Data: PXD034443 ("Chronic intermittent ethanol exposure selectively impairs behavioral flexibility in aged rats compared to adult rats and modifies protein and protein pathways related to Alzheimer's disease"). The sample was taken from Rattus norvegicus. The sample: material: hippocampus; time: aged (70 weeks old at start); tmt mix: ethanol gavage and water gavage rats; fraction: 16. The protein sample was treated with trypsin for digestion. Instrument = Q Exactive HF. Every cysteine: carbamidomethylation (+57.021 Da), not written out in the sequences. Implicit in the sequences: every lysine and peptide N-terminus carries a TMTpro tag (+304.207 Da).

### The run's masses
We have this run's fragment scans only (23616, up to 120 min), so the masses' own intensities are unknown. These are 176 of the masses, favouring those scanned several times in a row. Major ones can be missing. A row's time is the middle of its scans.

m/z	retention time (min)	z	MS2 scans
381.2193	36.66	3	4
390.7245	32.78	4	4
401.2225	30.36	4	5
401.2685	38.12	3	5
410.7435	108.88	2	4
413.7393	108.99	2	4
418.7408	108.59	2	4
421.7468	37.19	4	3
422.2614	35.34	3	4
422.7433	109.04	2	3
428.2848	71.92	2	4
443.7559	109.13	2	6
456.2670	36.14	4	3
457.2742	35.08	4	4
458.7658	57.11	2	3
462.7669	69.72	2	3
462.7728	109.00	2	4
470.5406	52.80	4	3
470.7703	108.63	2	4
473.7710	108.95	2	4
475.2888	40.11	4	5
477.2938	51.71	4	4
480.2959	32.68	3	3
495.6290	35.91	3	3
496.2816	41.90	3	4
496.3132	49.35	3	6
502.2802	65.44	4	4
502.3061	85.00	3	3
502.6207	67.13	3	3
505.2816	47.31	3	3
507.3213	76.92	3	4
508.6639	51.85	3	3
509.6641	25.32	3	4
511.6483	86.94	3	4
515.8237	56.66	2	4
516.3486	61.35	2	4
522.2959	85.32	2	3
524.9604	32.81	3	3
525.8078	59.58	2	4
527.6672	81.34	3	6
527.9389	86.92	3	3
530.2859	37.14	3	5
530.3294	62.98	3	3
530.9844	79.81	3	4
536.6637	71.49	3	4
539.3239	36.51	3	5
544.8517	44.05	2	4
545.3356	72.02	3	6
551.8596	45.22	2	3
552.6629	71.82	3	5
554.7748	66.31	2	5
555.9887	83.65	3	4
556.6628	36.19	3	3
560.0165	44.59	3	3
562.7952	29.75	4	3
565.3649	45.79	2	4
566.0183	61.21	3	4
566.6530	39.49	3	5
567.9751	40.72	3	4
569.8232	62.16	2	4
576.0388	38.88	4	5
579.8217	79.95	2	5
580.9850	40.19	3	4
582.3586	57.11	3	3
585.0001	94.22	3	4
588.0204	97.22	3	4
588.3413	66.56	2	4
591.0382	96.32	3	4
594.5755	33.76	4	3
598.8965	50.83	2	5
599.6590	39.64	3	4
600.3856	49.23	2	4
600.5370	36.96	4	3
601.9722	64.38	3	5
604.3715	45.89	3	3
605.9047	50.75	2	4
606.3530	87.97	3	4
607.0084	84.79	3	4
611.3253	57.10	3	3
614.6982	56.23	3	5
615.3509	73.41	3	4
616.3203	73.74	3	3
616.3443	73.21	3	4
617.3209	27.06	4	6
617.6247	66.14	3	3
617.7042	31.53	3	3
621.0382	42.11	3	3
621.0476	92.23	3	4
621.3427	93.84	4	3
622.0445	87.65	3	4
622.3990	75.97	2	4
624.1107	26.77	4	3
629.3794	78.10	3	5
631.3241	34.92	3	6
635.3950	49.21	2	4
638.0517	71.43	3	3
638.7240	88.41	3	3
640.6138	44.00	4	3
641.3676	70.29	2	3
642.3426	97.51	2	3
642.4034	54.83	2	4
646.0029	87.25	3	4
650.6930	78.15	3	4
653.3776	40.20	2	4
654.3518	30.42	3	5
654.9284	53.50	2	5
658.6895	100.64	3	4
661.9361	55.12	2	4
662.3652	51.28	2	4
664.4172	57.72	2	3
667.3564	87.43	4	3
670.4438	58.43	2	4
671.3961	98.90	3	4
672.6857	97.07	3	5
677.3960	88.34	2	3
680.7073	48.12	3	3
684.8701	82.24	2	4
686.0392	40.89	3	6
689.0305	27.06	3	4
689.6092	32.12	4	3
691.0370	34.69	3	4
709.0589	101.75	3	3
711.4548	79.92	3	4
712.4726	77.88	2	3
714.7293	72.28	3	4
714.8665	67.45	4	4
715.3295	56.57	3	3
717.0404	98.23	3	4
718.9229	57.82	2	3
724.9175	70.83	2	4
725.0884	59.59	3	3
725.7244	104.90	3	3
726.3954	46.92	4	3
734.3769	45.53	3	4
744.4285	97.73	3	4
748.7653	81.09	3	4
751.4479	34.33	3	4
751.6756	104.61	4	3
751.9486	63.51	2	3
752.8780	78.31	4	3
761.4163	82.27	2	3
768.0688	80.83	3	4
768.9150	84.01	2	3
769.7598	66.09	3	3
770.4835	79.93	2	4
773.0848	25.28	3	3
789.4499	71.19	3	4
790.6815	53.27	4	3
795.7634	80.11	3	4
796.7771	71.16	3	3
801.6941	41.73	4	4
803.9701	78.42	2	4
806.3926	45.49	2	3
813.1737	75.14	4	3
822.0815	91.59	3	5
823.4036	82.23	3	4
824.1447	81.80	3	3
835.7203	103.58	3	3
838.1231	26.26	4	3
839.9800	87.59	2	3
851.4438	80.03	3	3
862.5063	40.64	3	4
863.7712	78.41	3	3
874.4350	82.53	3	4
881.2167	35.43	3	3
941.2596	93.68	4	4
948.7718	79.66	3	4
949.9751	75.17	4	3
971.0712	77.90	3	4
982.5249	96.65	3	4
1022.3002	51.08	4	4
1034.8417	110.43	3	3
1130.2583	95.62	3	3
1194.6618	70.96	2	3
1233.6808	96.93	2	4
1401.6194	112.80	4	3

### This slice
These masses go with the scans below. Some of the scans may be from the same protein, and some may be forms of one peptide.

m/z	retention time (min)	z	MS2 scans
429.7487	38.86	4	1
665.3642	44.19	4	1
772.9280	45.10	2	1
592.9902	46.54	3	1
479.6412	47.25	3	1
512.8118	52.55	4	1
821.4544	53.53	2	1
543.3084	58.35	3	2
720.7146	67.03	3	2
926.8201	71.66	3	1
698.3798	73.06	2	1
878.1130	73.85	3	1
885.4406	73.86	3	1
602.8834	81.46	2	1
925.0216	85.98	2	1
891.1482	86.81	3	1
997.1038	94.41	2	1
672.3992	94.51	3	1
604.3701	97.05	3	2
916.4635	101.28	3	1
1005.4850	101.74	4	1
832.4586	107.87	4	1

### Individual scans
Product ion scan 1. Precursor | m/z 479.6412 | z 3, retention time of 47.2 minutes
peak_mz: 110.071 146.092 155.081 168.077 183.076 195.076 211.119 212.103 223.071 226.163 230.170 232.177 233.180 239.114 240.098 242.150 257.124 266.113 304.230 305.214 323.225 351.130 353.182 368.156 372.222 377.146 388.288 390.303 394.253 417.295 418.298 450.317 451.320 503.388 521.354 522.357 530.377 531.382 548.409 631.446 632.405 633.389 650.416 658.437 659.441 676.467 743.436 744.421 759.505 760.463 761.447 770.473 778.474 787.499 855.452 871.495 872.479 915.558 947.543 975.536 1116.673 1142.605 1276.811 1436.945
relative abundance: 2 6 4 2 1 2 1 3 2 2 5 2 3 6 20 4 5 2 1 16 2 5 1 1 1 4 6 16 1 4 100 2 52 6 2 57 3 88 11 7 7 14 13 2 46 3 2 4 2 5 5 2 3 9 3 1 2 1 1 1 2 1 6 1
Rank 1: LLQQQAK, 0.99
Peak annotations: 451.320 (y1) | 226.163 (y1^2+) | 522.357 (y2) | 650.416 (y3) | 778.474 (y4) | 418.298 (b1) | 531.382 (b2) | 659.441 (b3) | 787.499 (b4) | 915.558 (b5) | 632.405 (y3-H2O) | 633.389 (y3-NH3) | 760.463 (y4-H2O) | 761.447 (y4-NH3) | 770.473 (b4-NH3) | 390.303 (a1) | 503.388 (a2) | 631.446 (a3) | 759.505 (a4) | 242.150 (int LQ) | 257.124 (int QQ) | 305.214 (tag ion)

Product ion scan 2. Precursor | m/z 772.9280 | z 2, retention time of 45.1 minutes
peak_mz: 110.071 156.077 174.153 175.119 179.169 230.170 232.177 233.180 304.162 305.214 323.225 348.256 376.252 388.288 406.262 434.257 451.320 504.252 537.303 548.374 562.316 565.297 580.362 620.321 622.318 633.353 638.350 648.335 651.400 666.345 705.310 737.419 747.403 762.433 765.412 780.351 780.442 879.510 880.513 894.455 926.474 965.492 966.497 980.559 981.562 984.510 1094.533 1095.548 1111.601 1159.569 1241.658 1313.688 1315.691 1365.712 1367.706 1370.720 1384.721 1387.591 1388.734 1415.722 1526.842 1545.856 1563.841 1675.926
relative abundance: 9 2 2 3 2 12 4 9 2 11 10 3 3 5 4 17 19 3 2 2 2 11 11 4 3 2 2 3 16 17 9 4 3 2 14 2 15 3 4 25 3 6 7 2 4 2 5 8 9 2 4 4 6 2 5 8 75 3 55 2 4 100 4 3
Rank 1: EMTVEAEK, 0.99
Peak annotations: 451.320 (y1) | 580.362 (y2) | 651.400 (y3) | 780.442 (y4) | 879.510 (y5) | 980.559 (y6) | 1111.601 (y7) | 434.257 (b1) | 565.297 (b2) | 666.345 (b3) | 765.412 (b4) | 894.455 (b5) | 965.492 (b6) | 1094.533 (b7) | 762.433 (y4-H2O) | 648.335 (b3-H2O) | 747.403 (b4-H2O) | 406.262 (a1) | 537.303 (a2) | 638.350 (a3) | 737.419 (a4) | 305.214 (tag ion)

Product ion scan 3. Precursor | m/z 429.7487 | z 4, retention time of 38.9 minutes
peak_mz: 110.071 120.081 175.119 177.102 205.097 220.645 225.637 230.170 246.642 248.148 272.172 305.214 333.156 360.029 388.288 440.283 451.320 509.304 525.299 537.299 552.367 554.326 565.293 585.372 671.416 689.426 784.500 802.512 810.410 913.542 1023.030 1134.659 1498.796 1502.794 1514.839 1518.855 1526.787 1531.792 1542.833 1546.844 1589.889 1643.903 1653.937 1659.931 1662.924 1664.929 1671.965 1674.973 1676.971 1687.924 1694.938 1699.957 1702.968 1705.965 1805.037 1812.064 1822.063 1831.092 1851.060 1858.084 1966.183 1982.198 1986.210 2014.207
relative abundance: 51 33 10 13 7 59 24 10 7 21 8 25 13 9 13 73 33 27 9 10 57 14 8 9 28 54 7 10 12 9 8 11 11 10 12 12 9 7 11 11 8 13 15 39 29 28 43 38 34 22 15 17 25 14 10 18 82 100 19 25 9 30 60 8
Rank 1: NYGFQIHTK, 0.99
Peak annotations: 451.320 (y1) | 552.367 (y2) | 689.426 (y3) | 802.512 (y4) | 1134.659 (y7) | 671.416 (y3-H2O) | 784.500 (y4-H2O) | 913.542 (y5-NH3) | 565.293 (b2-NH3) | 554.326 (a2) | 333.156 (int GFQ) | 110.071 (imm H) | 120.081 (imm F) | 305.214 (tag ion)

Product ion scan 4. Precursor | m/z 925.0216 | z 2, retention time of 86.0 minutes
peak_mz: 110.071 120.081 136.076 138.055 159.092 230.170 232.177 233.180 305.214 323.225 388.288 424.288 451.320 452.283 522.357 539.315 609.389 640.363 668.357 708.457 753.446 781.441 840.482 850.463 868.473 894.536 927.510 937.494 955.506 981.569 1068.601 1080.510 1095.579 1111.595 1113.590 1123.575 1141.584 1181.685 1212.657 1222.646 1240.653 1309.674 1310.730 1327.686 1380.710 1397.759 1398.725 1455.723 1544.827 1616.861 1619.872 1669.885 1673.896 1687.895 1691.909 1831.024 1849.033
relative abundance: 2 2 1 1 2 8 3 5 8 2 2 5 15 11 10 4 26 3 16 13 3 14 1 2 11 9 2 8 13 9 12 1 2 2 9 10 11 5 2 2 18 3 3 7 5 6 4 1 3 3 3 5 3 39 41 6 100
Rank 1: FSELSSWVSAK, 0.99
Peak annotations: 451.320 (y1) | 522.357 (y2) | 609.389 (y3) | 708.457 (y4) | 894.536 (y5) | 981.569 (y6) | 1068.601 (y7) | 1181.685 (y8) | 1310.730 (y9) | 1397.759 (y10) | 452.283 (b1) | 539.315 (b2) | 668.357 (b3) | 781.441 (b4) | 868.473 (b5) | 955.506 (b6) | 1141.584 (b7) | 1240.653 (b8) | 1327.686 (b9) | 1398.725 (b10) | 850.463 (b5-H2O) | 937.494 (b6-H2O) | 1123.575 (b7-H2O) | 1222.646 (b8-H2O) | 1309.674 (b9-H2O) | 1380.710 (b10-H2O) | 424.288 (a1) | 640.363 (a3) | 753.446 (a4) | 840.482 (a5) | 927.510 (a6) | 1113.590 (a7) | 1212.657 (a8) | 1849.033 (precursor) | 120.081 (imm F) | 159.092 (imm W) | 305.214 (tag ion)

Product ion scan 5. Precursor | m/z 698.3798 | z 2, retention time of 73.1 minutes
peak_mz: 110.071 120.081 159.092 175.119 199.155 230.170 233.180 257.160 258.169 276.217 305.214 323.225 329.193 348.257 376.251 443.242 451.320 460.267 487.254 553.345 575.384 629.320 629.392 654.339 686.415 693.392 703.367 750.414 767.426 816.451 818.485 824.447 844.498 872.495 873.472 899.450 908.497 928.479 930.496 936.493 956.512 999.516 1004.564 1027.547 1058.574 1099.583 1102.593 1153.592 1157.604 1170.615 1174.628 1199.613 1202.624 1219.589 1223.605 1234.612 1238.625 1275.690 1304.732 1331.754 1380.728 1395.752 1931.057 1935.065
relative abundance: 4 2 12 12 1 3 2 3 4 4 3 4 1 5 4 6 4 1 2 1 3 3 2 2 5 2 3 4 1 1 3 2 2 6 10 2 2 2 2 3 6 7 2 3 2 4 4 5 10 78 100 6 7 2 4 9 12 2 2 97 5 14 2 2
Rank 1: AM[Oxidation]GIGWWVR, 0.90
Peak annotations: 175.119 (y1) | 460.267 (y3) | 703.367 (y5) | 816.451 (y6) | 873.472 (y7) | 376.251 (b1) | 693.392 (b4) | 750.414 (b5) | 936.493 (b6) | 257.160 (y2-NH3) | 443.242 (y3-NH3) | 629.320 (y4-NH3) | 956.512 (y8-CH4SO) | 629.392 (b4-CH4SO) | 686.415 (b5-CH4SO) | 872.495 (b6-CH4SO) | 1058.574 (b7-CH4SO) | 348.257 (a1) | 908.497 (a6) | 1395.752 (precursor) | 159.092 (imm W) | 305.214 (tag ion)

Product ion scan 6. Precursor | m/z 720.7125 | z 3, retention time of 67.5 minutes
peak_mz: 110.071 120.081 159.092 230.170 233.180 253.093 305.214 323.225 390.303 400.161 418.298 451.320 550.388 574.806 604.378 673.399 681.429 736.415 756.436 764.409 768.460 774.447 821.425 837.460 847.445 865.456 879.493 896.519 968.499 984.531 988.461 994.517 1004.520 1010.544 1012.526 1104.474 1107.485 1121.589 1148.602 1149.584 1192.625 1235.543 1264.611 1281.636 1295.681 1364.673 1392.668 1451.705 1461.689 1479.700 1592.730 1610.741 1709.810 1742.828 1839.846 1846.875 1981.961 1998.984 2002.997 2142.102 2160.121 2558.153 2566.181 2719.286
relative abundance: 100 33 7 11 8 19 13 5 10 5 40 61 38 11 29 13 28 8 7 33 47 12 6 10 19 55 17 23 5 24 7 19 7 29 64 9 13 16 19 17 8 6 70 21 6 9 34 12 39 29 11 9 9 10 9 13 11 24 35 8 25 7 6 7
Rank 1: LWCTFHDQSMVK, 0.99
Peak annotations: 451.320 (y1) | 550.388 (y2) | 681.429 (y3) | 768.460 (y4) | 896.519 (y5) | 1148.602 (y7) | 574.806 (y7^2+) | 1295.681 (y8) | 1742.828 (y11) | 418.298 (b1) | 604.378 (b2) | 764.409 (b3) | 865.456 (b4) | 1012.526 (b5) | 1149.584 (b6) | 1264.611 (b7) | 1392.668 (b8) | 1479.700 (b9) | 1610.741 (b10) | 1709.810 (b11) | 879.493 (y5-NH3) | 847.445 (b4-H2O) | 994.517 (b5-H2O) | 1461.689 (b9-H2O) | 1592.730 (b10-H2O) | 390.303 (a1) | 736.415 (a3) | 837.460 (a4) | 984.531 (a5) | 1121.589 (a6) | 1364.673 (a8) | 1451.705 (a9) | 2160.121 (precursor) | 253.093 (int HD) | 400.161 (int FHD) | 110.071 (imm H) | 120.081 (imm F) | 159.092 (imm W) | 305.214 (tag ion)

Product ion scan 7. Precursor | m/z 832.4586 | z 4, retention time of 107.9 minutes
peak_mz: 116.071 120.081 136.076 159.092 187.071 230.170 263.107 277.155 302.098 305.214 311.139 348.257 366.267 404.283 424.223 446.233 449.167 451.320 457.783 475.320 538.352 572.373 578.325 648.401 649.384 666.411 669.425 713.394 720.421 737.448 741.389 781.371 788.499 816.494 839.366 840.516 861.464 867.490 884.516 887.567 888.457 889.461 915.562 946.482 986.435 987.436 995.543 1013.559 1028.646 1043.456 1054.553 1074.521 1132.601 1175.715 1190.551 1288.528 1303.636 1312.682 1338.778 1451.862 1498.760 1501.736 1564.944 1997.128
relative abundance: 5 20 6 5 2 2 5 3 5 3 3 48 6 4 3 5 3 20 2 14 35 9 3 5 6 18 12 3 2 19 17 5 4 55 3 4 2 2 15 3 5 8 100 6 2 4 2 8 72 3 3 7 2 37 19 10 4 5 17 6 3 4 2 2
Rank 1: VAPPFVLFYLIYTWGNQEFAQSK, 0.99
Peak annotations: 451.320 (y1) | 538.352 (y2) | 666.411 (y3) | 737.448 (y4) | 884.516 (y5) | 1013.559 (y6) | 1312.682 (y9) | 1498.760 (y10) | 404.283 (b1) | 475.320 (b2) | 572.373 (b3) | 669.425 (b4) | 816.494 (b5) | 915.562 (b6) | 1028.646 (b7) | 1175.715 (b8) | 1338.778 (b9) | 1451.862 (b10) | 1564.944 (b11) | 648.401 (y3-H2O) | 649.384 (y3-NH3) | 720.421 (y4-NH3) | 867.490 (y5-NH3) | 995.543 (y6-H2O) | 1997.128 (b14-H2O) | 788.499 (a5) | 887.567 (a6) | 277.155 (int YL) | 311.139 (int FY) | 424.223 (int LFY) | 120.081 (imm F) | 136.076 (imm Y) | 159.092 (imm W) | 305.214 (tag ion)

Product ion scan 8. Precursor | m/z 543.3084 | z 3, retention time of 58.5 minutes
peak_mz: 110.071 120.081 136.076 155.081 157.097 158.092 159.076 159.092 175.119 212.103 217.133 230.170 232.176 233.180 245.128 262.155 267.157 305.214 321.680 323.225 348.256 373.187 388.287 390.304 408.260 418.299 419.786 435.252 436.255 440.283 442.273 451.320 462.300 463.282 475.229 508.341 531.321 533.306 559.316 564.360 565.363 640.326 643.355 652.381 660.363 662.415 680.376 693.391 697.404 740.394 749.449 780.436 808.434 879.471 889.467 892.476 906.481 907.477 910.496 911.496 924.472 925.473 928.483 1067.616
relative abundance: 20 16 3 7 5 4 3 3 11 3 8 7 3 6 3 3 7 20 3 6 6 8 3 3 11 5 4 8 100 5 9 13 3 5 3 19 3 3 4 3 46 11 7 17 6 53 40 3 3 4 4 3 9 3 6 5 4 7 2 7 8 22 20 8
Rank 1: MPFQASPGGK, 0.99
Peak annotations: 451.320 (y1) | 508.341 (y2) | 565.363 (y3) | 662.415 (y4) | 749.449 (y5) | 436.255 (b1) | 533.306 (b2) | 680.376 (b3) | 808.434 (b4) | 879.471 (b5) | 408.260 (a1) | 652.381 (a3) | 780.436 (a4) | 155.081 (int PG) | 159.076 (int AS) | 212.103 (int PGG) | 217.133 (int PF-CO) | 245.128 (int PF) | 373.187 (int PFQ) | 120.081 (imm F) | 305.214 (tag ion)

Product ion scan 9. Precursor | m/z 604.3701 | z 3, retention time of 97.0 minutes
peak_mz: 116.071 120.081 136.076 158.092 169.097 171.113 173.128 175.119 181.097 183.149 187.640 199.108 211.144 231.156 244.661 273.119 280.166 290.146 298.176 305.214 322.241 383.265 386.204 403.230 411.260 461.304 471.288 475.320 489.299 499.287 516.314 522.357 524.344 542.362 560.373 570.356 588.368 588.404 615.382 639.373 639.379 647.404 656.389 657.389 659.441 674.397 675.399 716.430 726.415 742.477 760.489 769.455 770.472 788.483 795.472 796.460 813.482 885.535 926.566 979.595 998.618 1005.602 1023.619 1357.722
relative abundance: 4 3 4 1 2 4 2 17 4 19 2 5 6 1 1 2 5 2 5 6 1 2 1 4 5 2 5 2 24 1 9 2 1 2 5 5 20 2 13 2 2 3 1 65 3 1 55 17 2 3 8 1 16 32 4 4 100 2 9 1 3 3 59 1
Rank 1: PSVSLPLPTVLLDR, 0.99
Peak annotations: 175.119 (y1) | 290.146 (y2) | 403.230 (y3) | 516.314 (y4) | 615.382 (y5) | 716.430 (y6) | 813.482 (y7) | 926.566 (y8) | 1023.619 (y9) | 489.299 (b2) | 588.368 (b3) | 675.399 (b4) | 788.483 (b5) | 885.535 (b6) | 998.618 (b7) | 158.092 (y1-NH3) | 273.119 (y2-NH3) | 386.204 (y3-NH3) | 499.287 (y4-NH3) | 795.472 (y7-H2O) | 796.460 (y7-NH3) | 1005.602 (y9-H2O) | 471.288 (b2-H2O) | 570.356 (b3-H2O) | 657.389 (b4-H2O) | 770.472 (b5-H2O) | 461.304 (a2) | 560.373 (a3) | 647.404 (a4) | 760.489 (a5) | 171.113 (int PT-CO) | 181.097 (int PT-H2O) | 183.149 (int LP-CO) | 199.108 (int PT) | 211.144 (int LP) | 280.166 (int SLP-H2O) | 298.176 (int SLP) | 411.260 (int SLPL) | 524.344 (int PTVLL) | 639.373 (int PTVLLD) | 305.214 (tag ion)

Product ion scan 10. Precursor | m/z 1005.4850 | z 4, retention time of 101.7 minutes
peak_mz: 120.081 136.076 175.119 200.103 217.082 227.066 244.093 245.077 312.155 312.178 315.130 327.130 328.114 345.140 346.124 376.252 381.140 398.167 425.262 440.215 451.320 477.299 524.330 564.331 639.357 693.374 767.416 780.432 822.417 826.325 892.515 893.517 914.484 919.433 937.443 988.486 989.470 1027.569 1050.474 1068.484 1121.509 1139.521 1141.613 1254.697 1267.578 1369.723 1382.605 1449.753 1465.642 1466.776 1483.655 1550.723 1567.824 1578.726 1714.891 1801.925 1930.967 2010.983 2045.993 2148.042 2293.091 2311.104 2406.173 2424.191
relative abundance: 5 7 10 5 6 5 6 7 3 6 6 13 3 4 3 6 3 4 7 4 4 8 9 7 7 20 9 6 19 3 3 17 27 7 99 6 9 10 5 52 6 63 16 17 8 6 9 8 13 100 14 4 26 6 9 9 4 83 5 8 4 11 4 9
Rank 1: ATSEEDMAQDTIIYTDESFTPDLNIFQDVLHR, 0.99
Peak annotations: 175.119 (y1) | 312.178 (y2) | 425.262 (y3) | 524.330 (y4) | 639.357 (y5) | 767.416 (y6) | 914.484 (y7) | 1027.569 (y8) | 1141.613 (y9) | 1254.697 (y10) | 1369.723 (y11) | 1466.776 (y12) | 1567.824 (y13) | 1714.891 (y14) | 1801.925 (y15) | 1930.967 (y16) | 2045.993 (y17) | 376.252 (b1) | 477.299 (b2) | 564.331 (b3) | 693.374 (b4) | 822.417 (b5) | 937.443 (b6) | 1068.484 (b7) | 1139.521 (b8) | 1267.578 (b9) | 1382.605 (b10) | 1483.655 (b11) | 1449.753 (y12-NH3) | 2293.091 (y19-NH3) | 2406.173 (y20-NH3) | 919.433 (b6-H2O) | 1050.474 (b7-H2O) | 1121.509 (b8-H2O) | 1465.642 (b11-H2O) | 1578.726 (b12-H2O) | 200.103 (int AQ) | 217.082 (int SE) | 227.066 (int ED-H2O) | 244.093 (int QD) | 245.077 (int ED) | 315.130 (int AQD) | 327.130 (int QDT-H2O) | 328.114 (int SEE-H2O) | 345.140 (int QDT) | 346.124 (int SEE) | 440.215 (int PDLN) | 120.081 (imm F) | 136.076 (imm Y)

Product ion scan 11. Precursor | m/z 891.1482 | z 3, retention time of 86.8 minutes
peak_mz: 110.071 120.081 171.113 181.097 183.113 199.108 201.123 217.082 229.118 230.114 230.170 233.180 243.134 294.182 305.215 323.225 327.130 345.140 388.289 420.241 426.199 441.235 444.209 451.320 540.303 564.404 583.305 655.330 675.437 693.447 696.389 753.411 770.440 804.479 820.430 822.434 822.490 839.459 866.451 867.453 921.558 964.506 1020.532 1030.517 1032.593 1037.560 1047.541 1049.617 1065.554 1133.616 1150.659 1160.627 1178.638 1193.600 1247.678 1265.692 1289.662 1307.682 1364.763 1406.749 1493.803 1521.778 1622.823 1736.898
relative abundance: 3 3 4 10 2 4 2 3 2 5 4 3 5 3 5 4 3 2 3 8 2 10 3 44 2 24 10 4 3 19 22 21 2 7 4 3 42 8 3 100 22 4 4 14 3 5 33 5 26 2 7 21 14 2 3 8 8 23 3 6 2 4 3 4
Rank 1: DYLGNPTLEVDTQVEELK, 0.99
Peak annotations: 451.320 (y1) | 564.404 (y2) | 693.447 (y3) | 822.490 (y4) | 921.558 (y5) | 1049.617 (y6) | 1150.659 (y7) | 1265.692 (y8) | 1364.763 (y9) | 1493.803 (y10) | 420.241 (b1) | 583.305 (b2) | 696.389 (b3) | 753.411 (b4) | 867.453 (b5) | 964.506 (b6) | 1065.554 (b7) | 1178.638 (b8) | 1307.682 (b9) | 1406.749 (b10) | 1521.778 (b11) | 1622.823 (b12) | 675.437 (y3-H2O) | 804.479 (y4-H2O) | 1032.593 (y6-NH3) | 1247.678 (y8-H2O) | 1047.541 (b7-H2O) | 1160.627 (b8-H2O) | 1289.662 (b9-H2O) | 839.459 (a5) | 1037.560 (a7) | 171.113 (int LG) | 181.097 (int PT-H2O) | 199.108 (int PT) | 201.123 (int EV-CO) | 217.082 (int DT) | 229.118 (int EV) | 230.114 (int TQ) | 243.134 (int LE) | 327.130 (int DTQ-H2O) | 345.140 (int DTQ) | 441.235 (int PTLE) | 444.209 (int VDTQ) | 540.303 (int PTLEV) | 655.330 (int PTLEVD) | 305.215 (tag ion)

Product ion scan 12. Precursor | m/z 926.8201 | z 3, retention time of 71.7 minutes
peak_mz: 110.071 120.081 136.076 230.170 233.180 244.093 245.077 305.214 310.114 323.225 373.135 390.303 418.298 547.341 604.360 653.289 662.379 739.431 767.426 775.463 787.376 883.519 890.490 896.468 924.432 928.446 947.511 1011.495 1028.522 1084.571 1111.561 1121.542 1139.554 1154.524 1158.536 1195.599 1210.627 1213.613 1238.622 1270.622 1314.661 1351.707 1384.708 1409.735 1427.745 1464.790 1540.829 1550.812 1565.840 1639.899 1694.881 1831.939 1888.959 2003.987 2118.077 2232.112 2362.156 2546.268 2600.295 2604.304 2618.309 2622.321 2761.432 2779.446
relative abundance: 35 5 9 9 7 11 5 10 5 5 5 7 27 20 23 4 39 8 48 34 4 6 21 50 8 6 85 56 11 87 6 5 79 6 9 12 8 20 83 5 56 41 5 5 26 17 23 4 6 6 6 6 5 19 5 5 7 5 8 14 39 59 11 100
Rank 1: IEGYEDQVLITEHGDLGN[Ammonia-loss]GK, 0.70
Peak annotations: 662.379 (y4) | 775.463 (y5) | 890.490 (y6) | 947.511 (y7) | 1084.571 (y8) | 1213.613 (y9) | 1314.661 (y10) | 1427.745 (y11) | 1540.829 (y12) | 1639.899 (y13) | 2232.112 (y18) | 418.298 (b1) | 547.341 (b2) | 604.360 (b3) | 767.426 (b4) | 896.468 (b5) | 1011.495 (b6) | 1139.554 (b7) | 1238.622 (b8) | 1351.707 (b9) | 1464.790 (b10) | 1565.840 (b11) | 1694.881 (b12) | 1831.939 (b13) | 1888.959 (b14) | 2003.987 (b15) | 1195.599 (y9-H2O) | 1409.735 (y11-H2O) | 1121.542 (b7-H2O) | 390.303 (a1) | 739.431 (a4) | 1111.561 (a7) | 1210.627 (a8) | 244.093 (int DQ) | 245.077 (int ED) | 310.114 (int HGD) | 373.135 (int EDQ) | 110.071 (imm H) | 136.076 (imm Y) | 305.214 (tag ion)

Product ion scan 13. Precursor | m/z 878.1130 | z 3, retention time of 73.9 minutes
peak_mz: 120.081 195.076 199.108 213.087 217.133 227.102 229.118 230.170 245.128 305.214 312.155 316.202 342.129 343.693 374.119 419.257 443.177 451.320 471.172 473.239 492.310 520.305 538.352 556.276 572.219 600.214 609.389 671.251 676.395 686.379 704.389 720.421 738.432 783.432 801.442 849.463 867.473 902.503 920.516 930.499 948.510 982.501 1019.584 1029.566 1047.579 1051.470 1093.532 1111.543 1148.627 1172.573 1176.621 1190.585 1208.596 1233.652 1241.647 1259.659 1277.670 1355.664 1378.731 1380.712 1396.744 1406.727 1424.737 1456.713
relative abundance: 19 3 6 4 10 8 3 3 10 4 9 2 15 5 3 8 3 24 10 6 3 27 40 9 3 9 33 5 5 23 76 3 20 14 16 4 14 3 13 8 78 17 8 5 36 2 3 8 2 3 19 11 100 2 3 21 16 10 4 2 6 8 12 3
Rank 1: NTPSPFVETFPEDEEASK, 0.99
Peak annotations: 451.320 (y1) | 538.352 (y2) | 609.389 (y3) | 738.432 (y4) | 867.473 (y5) | 982.501 (y6) | 1111.543 (y7) | 556.276 (y7^2+) | 1208.596 (y8) | 1355.664 (y9) | 1456.713 (y10) | 419.257 (b1) | 520.305 (b2) | 704.389 (b4) | 801.442 (b5) | 948.510 (b6) | 1047.579 (b7) | 1176.621 (b8) | 1277.670 (b9) | 1424.737 (b10) | 720.421 (y4-H2O) | 849.463 (y5-H2O) | 1093.532 (y7-H2O) | 1190.585 (y8-H2O) | 686.379 (b4-H2O) | 783.432 (b5-H2O) | 930.499 (b6-H2O) | 1029.566 (b7-H2O) | 1259.659 (b9-H2O) | 1406.727 (b10-H2O) | 492.310 (a2) | 676.395 (a4) | 920.516 (a6) | 1019.584 (a7) | 1148.627 (a8) | 1396.744 (a10) | 199.108 (int TP) | 217.133 (int PF-CO) | 227.102 (int PE) | 229.118 (int VE) | 245.128 (int PF) | 342.129 (int PED) | 374.119 (int EDE) | 471.172 (int PEDE) | 473.239 (int PFVE) | 600.214 (int PEDEE) | 671.251 (int PEDEEA) | 120.081 (imm F) | 305.214 (tag ion)

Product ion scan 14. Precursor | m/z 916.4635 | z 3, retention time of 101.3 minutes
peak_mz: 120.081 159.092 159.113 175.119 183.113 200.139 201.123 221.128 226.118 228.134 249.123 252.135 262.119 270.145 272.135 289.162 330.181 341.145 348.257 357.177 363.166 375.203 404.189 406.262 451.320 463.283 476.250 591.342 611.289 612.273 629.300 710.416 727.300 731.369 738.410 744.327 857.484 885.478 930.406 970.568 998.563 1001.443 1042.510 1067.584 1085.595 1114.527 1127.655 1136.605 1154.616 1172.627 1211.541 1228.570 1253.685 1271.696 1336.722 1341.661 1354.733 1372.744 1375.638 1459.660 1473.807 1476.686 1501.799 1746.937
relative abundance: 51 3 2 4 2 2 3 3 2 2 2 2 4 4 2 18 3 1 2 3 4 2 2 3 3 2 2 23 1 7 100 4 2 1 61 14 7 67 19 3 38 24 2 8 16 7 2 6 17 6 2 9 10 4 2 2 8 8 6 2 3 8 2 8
Rank 1: TGQFFLSSVTFNLAWDPQDNR, 0.99
Peak annotations: 175.119 (y1) | 289.162 (y2) | 404.189 (y3) | 629.300 (y5) | 744.327 (y6) | 930.406 (y7) | 1001.443 (y8) | 1114.527 (y9) | 1228.570 (y10) | 1375.638 (y11) | 1476.686 (y12) | 406.262 (b1) | 463.283 (b2) | 591.342 (b3) | 738.410 (b4) | 885.478 (b5) | 998.563 (b6) | 1085.595 (b7) | 1172.627 (b8) | 1271.696 (b9) | 1372.744 (b10) | 1746.937 (b13) | 272.135 (y2-NH3) | 611.289 (y5-H2O) | 612.273 (y5-NH3) | 727.300 (y6-NH3) | 1211.541 (y10-NH3) | 1459.660 (y12-NH3) | 1067.584 (b7-H2O) | 1154.616 (b8-H2O) | 1253.685 (b9-H2O) | 1354.733 (b10-H2O) | 1501.799 (b11-H2O) | 710.416 (a4) | 857.484 (a5) | 970.568 (a6) | 183.113 (int LS-H2O) | 200.139 (int NL-CO) | 201.123 (int LS) | 221.128 (int TF-CO) | 226.118 (int PQ) | 228.134 (int NL) | 249.123 (int TF) | 262.119 (int FN) | 341.145 (int DPQ) | 363.166 (int TFN) | 375.203 (int FNL) | 476.250 (int TFNL) | 120.081 (imm F) | 159.092 (imm W)

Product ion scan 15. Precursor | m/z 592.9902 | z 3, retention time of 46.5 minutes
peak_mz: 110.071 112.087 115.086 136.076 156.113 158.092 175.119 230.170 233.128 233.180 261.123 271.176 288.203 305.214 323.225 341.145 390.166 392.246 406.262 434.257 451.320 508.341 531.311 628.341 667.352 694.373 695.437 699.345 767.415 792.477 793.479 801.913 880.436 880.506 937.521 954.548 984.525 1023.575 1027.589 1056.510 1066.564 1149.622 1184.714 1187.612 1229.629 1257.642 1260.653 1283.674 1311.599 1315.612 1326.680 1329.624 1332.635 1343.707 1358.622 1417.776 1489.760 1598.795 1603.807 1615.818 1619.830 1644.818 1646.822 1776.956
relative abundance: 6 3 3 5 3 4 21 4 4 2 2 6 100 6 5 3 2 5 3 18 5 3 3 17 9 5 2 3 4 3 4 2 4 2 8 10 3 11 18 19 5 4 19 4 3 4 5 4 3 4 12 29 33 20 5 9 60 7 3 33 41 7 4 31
Rank 1: EPYEGLRPQDLR, 0.99
Peak annotations: 175.119 (y1) | 288.203 (y2) | 628.341 (y5) | 954.548 (y8) | 1343.707 (y11) | 434.257 (b1) | 531.311 (b2) | 694.373 (b3) | 880.436 (b5) | 1149.622 (b7) | 1489.760 (b10) | 158.092 (y1-NH3) | 271.176 (y2-NH3) | 767.415 (y6-NH3) | 880.506 (y7-NH3) | 937.521 (y8-NH3) | 1066.564 (y9-NH3) | 1326.680 (y11-NH3) | 406.262 (a1) | 1776.956 (precursor) | 233.128 (int PY-CO) | 261.123 (int PY) | 341.145 (int PQD) | 390.166 (int PYE) | 112.087 (imm R-NH3) | 136.076 (imm Y) | 305.214 (tag ion)

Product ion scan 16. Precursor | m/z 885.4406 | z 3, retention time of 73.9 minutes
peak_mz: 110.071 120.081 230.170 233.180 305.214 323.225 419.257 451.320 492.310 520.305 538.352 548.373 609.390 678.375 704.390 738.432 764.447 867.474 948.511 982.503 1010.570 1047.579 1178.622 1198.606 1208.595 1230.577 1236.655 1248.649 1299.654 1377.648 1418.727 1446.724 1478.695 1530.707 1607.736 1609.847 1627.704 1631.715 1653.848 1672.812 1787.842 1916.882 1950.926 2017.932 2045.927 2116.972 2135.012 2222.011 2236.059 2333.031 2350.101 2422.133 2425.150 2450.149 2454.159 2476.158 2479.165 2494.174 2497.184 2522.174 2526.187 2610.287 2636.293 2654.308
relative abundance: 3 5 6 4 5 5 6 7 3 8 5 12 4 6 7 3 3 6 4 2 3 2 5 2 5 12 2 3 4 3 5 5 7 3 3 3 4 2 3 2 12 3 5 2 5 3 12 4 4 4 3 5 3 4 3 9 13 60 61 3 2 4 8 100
Relative to scan 13, this peptide measures about 21.98 Da heavier. The peaks in common include that scan's b6, b7, y1, y2, y3, y4, y5 and y6. Moved by the same mass: scan 13's y8 to 1230.577, y9 to 1377.648, y10 to 1478.695.
Rank 1: NTPSPFVETFPEDEEASK + a sodium ion in place of a proton (+21.982 Da) (site open), 0.90
Peak annotations: 451.320 (y1) | 538.352 (y2) | 609.390 (y3) | 738.432 (y4) | 867.474 (y5) | 982.503 (y6) | 1230.577 (y8) | 1377.648 (y9) | 1478.695 (y10) | 1607.736 (y11) | 1950.926 (y14) | 2135.012 (y16) | 2236.059 (y17) | 419.257 (b1) | 520.305 (b2) | 704.390 (b4) | 948.511 (b6) | 1047.579 (b7) | 1672.812 (b12) | 1787.842 (b13) | 1916.882 (b14) | 2045.927 (b15) | 2116.972 (b16) | 492.310 (a2) | 2017.932 (a15) | 2654.308 (precursor) | 120.081 (imm F) | 305.214 (tag ion)

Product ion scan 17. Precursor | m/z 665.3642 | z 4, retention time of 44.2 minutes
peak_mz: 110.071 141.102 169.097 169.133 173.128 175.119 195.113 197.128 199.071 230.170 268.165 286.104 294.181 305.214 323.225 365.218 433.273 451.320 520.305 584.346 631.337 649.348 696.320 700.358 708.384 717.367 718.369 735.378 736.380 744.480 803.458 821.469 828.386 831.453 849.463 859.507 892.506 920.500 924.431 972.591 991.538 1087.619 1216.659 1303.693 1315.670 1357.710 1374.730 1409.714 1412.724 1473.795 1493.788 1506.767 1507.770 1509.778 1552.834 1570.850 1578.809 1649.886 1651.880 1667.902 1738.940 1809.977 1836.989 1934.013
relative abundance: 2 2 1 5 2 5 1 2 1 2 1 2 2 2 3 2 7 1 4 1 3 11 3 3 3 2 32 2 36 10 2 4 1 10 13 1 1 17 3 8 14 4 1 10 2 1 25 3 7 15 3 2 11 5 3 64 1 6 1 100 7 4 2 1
Rank 1: QSESIAAPPVASEDIDKHR, 0.99
Peak annotations: 175.119 (y1) | 744.480 (y3) | 859.507 (y4) | 972.591 (y5) | 1087.619 (y6) | 1216.659 (y7) | 1303.693 (y8) | 1374.730 (y9) | 1473.795 (y10) | 1570.850 (y11) | 1667.902 (y12) | 1738.940 (y13) | 1809.977 (y14) | 433.273 (b1) | 520.305 (b2) | 649.348 (b3) | 736.380 (b4) | 849.463 (b5) | 920.500 (b6) | 991.538 (b7) | 1357.710 (y9-NH3) | 1552.834 (y11-H2O) | 1649.886 (y12-H2O) | 631.337 (b3-H2O) | 718.369 (b4-H2O) | 831.453 (b5-H2O) | 708.384 (a4) | 821.469 (a5) | 892.506 (a6) | 141.102 (int AP-CO) | 169.097 (int AP) | 169.133 (int PV-CO) | 195.113 (int PP) | 197.128 (int PV) | 268.165 (int PVA) | 294.181 (int PPV) | 365.218 (int APPV) | 110.071 (imm H) | 305.214 (tag ion)

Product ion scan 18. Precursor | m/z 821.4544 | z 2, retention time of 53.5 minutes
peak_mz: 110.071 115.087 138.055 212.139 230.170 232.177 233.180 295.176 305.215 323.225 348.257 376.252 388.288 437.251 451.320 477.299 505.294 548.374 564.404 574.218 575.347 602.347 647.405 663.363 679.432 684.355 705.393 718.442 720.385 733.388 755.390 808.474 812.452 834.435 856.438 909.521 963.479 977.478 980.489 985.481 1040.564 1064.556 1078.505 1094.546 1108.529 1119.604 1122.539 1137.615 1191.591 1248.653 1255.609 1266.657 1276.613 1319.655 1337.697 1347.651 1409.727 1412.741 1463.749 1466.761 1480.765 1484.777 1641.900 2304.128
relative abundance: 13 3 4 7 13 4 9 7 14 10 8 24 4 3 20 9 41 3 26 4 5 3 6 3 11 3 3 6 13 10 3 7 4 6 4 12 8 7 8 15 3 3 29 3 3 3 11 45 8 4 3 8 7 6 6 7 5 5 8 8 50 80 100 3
Rank 1: AEPMTEDLK, 0.99
Peak annotations: 451.320 (y1) | 564.404 (y2) | 679.432 (y3) | 808.474 (y4) | 909.521 (y5) | 1040.564 (y6) | 1137.615 (y7) | 1266.657 (y8) | 376.252 (b1) | 505.294 (b2) | 602.347 (b3) | 733.388 (b4) | 834.435 (b5) | 963.479 (b6) | 1078.505 (b7) | 1191.591 (b8) | 1119.604 (y7-H2O) | 1248.653 (y8-H2O) | 348.257 (a1) | 477.299 (a2) | 705.393 (a4) | 812.452 (precursor-H2O^2+) | 1641.900 (precursor) | 574.218 (int PMTED) | 305.215 (tag ion)

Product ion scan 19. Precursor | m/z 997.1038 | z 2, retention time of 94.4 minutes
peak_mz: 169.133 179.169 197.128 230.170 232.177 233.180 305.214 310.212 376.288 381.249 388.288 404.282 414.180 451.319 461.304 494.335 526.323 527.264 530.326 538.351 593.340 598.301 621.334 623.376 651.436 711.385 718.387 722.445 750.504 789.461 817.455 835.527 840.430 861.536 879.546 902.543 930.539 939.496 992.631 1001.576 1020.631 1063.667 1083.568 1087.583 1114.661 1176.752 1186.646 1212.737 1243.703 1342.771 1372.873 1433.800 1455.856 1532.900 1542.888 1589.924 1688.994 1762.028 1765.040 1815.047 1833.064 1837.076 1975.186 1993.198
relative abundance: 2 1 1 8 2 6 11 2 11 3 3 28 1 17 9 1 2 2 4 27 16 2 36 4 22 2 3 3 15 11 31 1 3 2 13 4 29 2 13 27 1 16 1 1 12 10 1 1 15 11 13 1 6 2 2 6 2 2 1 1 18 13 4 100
Rank 1: VGCPVLALEVLSK, 0.99
Peak annotations: 451.319 (y1) | 538.351 (y2) | 651.436 (y3) | 750.504 (y4) | 879.546 (y5) | 992.631 (y6) | 1063.667 (y7) | 1176.752 (y8) | 1372.873 (y10) | 1532.900 (y11) | 1589.924 (y12) | 404.282 (b1) | 461.304 (b2) | 621.334 (b3) | 718.387 (b4) | 817.455 (b5) | 930.539 (b6) | 1001.576 (b7) | 1114.661 (b8) | 1243.703 (b9) | 1342.771 (b10) | 1455.856 (b11) | 1542.888 (b12) | 861.536 (y5-H2O) | 376.288 (a1) | 593.340 (a3) | 789.461 (a5) | 902.543 (a6) | 1993.198 (precursor) | 169.133 (int PV-CO) | 197.128 (int PV) | 310.212 (int PVL) | 381.249 (int PVLA) | 414.180 (int GCPV) | 494.335 (int PVLAL) | 623.376 (int PVLALE) | 305.214 (tag ion)

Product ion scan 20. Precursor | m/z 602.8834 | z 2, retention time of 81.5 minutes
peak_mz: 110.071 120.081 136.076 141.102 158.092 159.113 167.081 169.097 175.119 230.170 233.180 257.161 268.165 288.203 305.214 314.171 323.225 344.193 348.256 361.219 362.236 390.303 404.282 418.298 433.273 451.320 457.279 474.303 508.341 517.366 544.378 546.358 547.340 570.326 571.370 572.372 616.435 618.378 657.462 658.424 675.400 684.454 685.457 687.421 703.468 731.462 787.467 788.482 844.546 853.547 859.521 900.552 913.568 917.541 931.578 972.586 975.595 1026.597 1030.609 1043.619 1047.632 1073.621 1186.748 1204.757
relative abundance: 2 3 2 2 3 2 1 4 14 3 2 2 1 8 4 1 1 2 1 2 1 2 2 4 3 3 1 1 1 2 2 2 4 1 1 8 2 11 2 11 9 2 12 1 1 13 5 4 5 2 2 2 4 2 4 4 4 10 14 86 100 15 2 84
Rank 1: LEALLSVR, 0.90 or IEALLSVR, 0.05
Leucine and isoleucine cannot be told apart here.
Peak annotations for the leading candidate: 175.119 (y1) | 361.219 (y3) | 474.303 (y4) | 658.424 (y6) | 787.467 (y7) | 418.298 (b1) | 547.340 (b2) | 618.378 (b3) | 731.462 (b4) | 844.546 (b5) | 931.578 (b6) | 158.092 (y1-NH3) | 257.161 (y2-NH3) | 344.193 (y3-NH3) | 457.279 (y4-NH3) | 913.568 (b6-H2O) | 390.303 (a1) | 703.468 (a4) | 1204.757 (precursor) | 305.214 (tag ion)

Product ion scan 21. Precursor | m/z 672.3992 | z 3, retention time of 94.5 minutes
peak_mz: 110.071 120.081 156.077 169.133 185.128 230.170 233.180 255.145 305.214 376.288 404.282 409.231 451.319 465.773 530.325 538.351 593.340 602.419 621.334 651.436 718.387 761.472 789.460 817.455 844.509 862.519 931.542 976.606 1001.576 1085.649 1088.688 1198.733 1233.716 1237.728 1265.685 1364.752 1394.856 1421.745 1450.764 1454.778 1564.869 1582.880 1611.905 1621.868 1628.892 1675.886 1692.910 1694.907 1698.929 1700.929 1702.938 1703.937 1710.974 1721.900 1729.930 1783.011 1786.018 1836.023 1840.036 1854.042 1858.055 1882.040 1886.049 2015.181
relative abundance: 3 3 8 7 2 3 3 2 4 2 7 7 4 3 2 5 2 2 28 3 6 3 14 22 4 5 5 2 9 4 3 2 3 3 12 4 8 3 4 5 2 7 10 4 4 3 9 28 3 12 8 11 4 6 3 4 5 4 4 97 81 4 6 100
Compared with scan 19, the neutral mass is about 21.98 Da heavier. Recurring here: scan 19's b1, b3, b4, b5, b7, y1, y2 and y3. Shifted by that mass: that scan's b9 to 1265.685, b10 to 1364.752, b12 to 1564.869, y7 to 1085.649, y8 to 1198.733.
Rank 1: VGCPVLALEVLSK with a sodium ion in place of a proton (+21.982 Da) (unlocalised), 0.90
Peak annotations: 451.319 (y1) | 538.351 (y2) | 651.436 (y3) | 1085.649 (y7) | 1198.733 (y8) | 1394.856 (y10) | 1611.905 (y12) | 404.282 (b1) | 621.334 (b3) | 718.387 (b4) | 817.455 (b5) | 1001.576 (b7) | 1265.685 (b9) | 1364.752 (b10) | 1564.869 (b12) | 376.288 (a1) | 593.340 (a3) | 789.460 (a5) | 2015.181 (precursor) | 305.214 (tag ion)

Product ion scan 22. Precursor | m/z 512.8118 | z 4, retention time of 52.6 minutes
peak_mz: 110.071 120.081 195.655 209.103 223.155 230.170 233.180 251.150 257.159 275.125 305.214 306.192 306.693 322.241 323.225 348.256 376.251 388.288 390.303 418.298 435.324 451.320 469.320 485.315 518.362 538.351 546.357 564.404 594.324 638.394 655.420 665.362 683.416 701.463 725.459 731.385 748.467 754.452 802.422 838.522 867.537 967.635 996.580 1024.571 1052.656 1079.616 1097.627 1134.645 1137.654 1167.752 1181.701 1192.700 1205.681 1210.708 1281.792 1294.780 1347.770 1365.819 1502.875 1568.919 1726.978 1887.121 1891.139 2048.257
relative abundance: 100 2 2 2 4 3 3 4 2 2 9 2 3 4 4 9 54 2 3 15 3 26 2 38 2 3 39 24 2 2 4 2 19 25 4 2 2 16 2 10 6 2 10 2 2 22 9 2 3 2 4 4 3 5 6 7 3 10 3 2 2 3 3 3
Rank 1: IQHALETIHHLK, 0.99
Peak annotations: 451.320 (y1) | 564.404 (y2) | 701.463 (y3) | 838.522 (y4) | 1052.656 (y6) | 1181.701 (y7) | 1294.780 (y8) | 1365.819 (y9) | 1502.875 (y10) | 418.298 (b1) | 546.357 (b2) | 683.416 (b3) | 754.452 (b4) | 867.537 (b5) | 996.580 (b6) | 1097.627 (b7) | 1210.708 (b8) | 1347.770 (b9) | 1079.616 (b7-H2O) | 1192.700 (b8-H2O) | 390.303 (a1) | 518.362 (a2) | 655.420 (a3) | 209.103 (int HA) | 223.155 (int IH-CO) | 251.150 (int IH) | 275.125 (int HH) | 110.071 (imm H) | 305.214 (tag ion)

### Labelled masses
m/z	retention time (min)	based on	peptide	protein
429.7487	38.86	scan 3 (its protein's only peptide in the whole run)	NYGFQIHTK	Mprip (rests on one peptide)
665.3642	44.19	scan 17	QSESIAAPPVASEDIDKHR	Dmxl2
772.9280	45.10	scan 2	EMTVEAEK	Ankib1
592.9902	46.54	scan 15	EPYEGLRPQDLR	Ankib1
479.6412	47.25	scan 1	LLQQQAK	Syne1
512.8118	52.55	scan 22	IQHALETIHHLK	Dmxl2
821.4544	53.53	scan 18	AEPMTEDLK	Syne1
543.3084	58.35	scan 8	MPFQASPGGK	Mecp2
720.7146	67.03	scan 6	LWCTFHDQSMVK	Akr1b1
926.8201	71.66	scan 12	IEGYEDQVLITEHGDLGN[Ammonia-loss]GK (uncertain)	Capza2, if the peptide is right
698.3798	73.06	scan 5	AM[Oxidation]GIGWWVR	Dmxl2
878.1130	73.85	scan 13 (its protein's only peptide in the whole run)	NTPSPFVETFPEDEEASK	Gclc (rests on one peptide)
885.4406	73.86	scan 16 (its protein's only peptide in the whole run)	NTPSPFVETFPEDEEASK plus a sodium ion in place of a proton (+21.982 Da), site not determined	Gclc (rests on one peptide)
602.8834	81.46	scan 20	LEALLSVR	Syne1
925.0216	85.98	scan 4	FSELSSWVSAK	Syne1
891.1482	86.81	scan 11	DYLGNPTLEVDTQVEELK	Syne1
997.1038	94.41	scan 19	VGCPVLALEVLSK	Dmxl2
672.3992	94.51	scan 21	VGCPVLALEVLSK plus a sodium ion in place of a proton (+21.982 Da), site not determined	Dmxl2
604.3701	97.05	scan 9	PSVSLPLPTVLLDR	Dmxl2
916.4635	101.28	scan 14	TGQFFLSSVTFNLAWDPQDNR	Dmxl2
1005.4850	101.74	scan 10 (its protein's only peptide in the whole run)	ATSEEDMAQDTIIYTDESFTPDLNIFQDVLHR	C9orf72 (rests on one peptide)
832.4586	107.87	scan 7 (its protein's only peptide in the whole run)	VAPPFVLFYLIYTWGNQEFAQSK	Uqcrq (rests on one peptide)

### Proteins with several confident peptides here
- Scans 1, 4, 11, 18 and 20: 5 peptides of Spectrin repeat containing nuclear envelope protein 1 (Syne1, A0ABK0LEP2). These scans cover residues 1123-1133, 1403-1409, 3000-3008, 3311-3318 and 5332-5349 of its 8820 residues.
- Scans 2 and 15: 2 peptides of Ankyrin repeat and IBR domain-containing protein 1 (Ankib1, D4A731). These scans cover residues 224-235 and 581-588 of its 1091 residues.
- Scans 5, 9, 14, 17, 19, 21 and 22: 6 peptides of Dmx-like 2 (Dmxl2, F1M3W5). These scans cover residues 104-124, 305-316, 480-493, 1633-1641, 1896-1908 and 2396-2414 of its 3056 residues.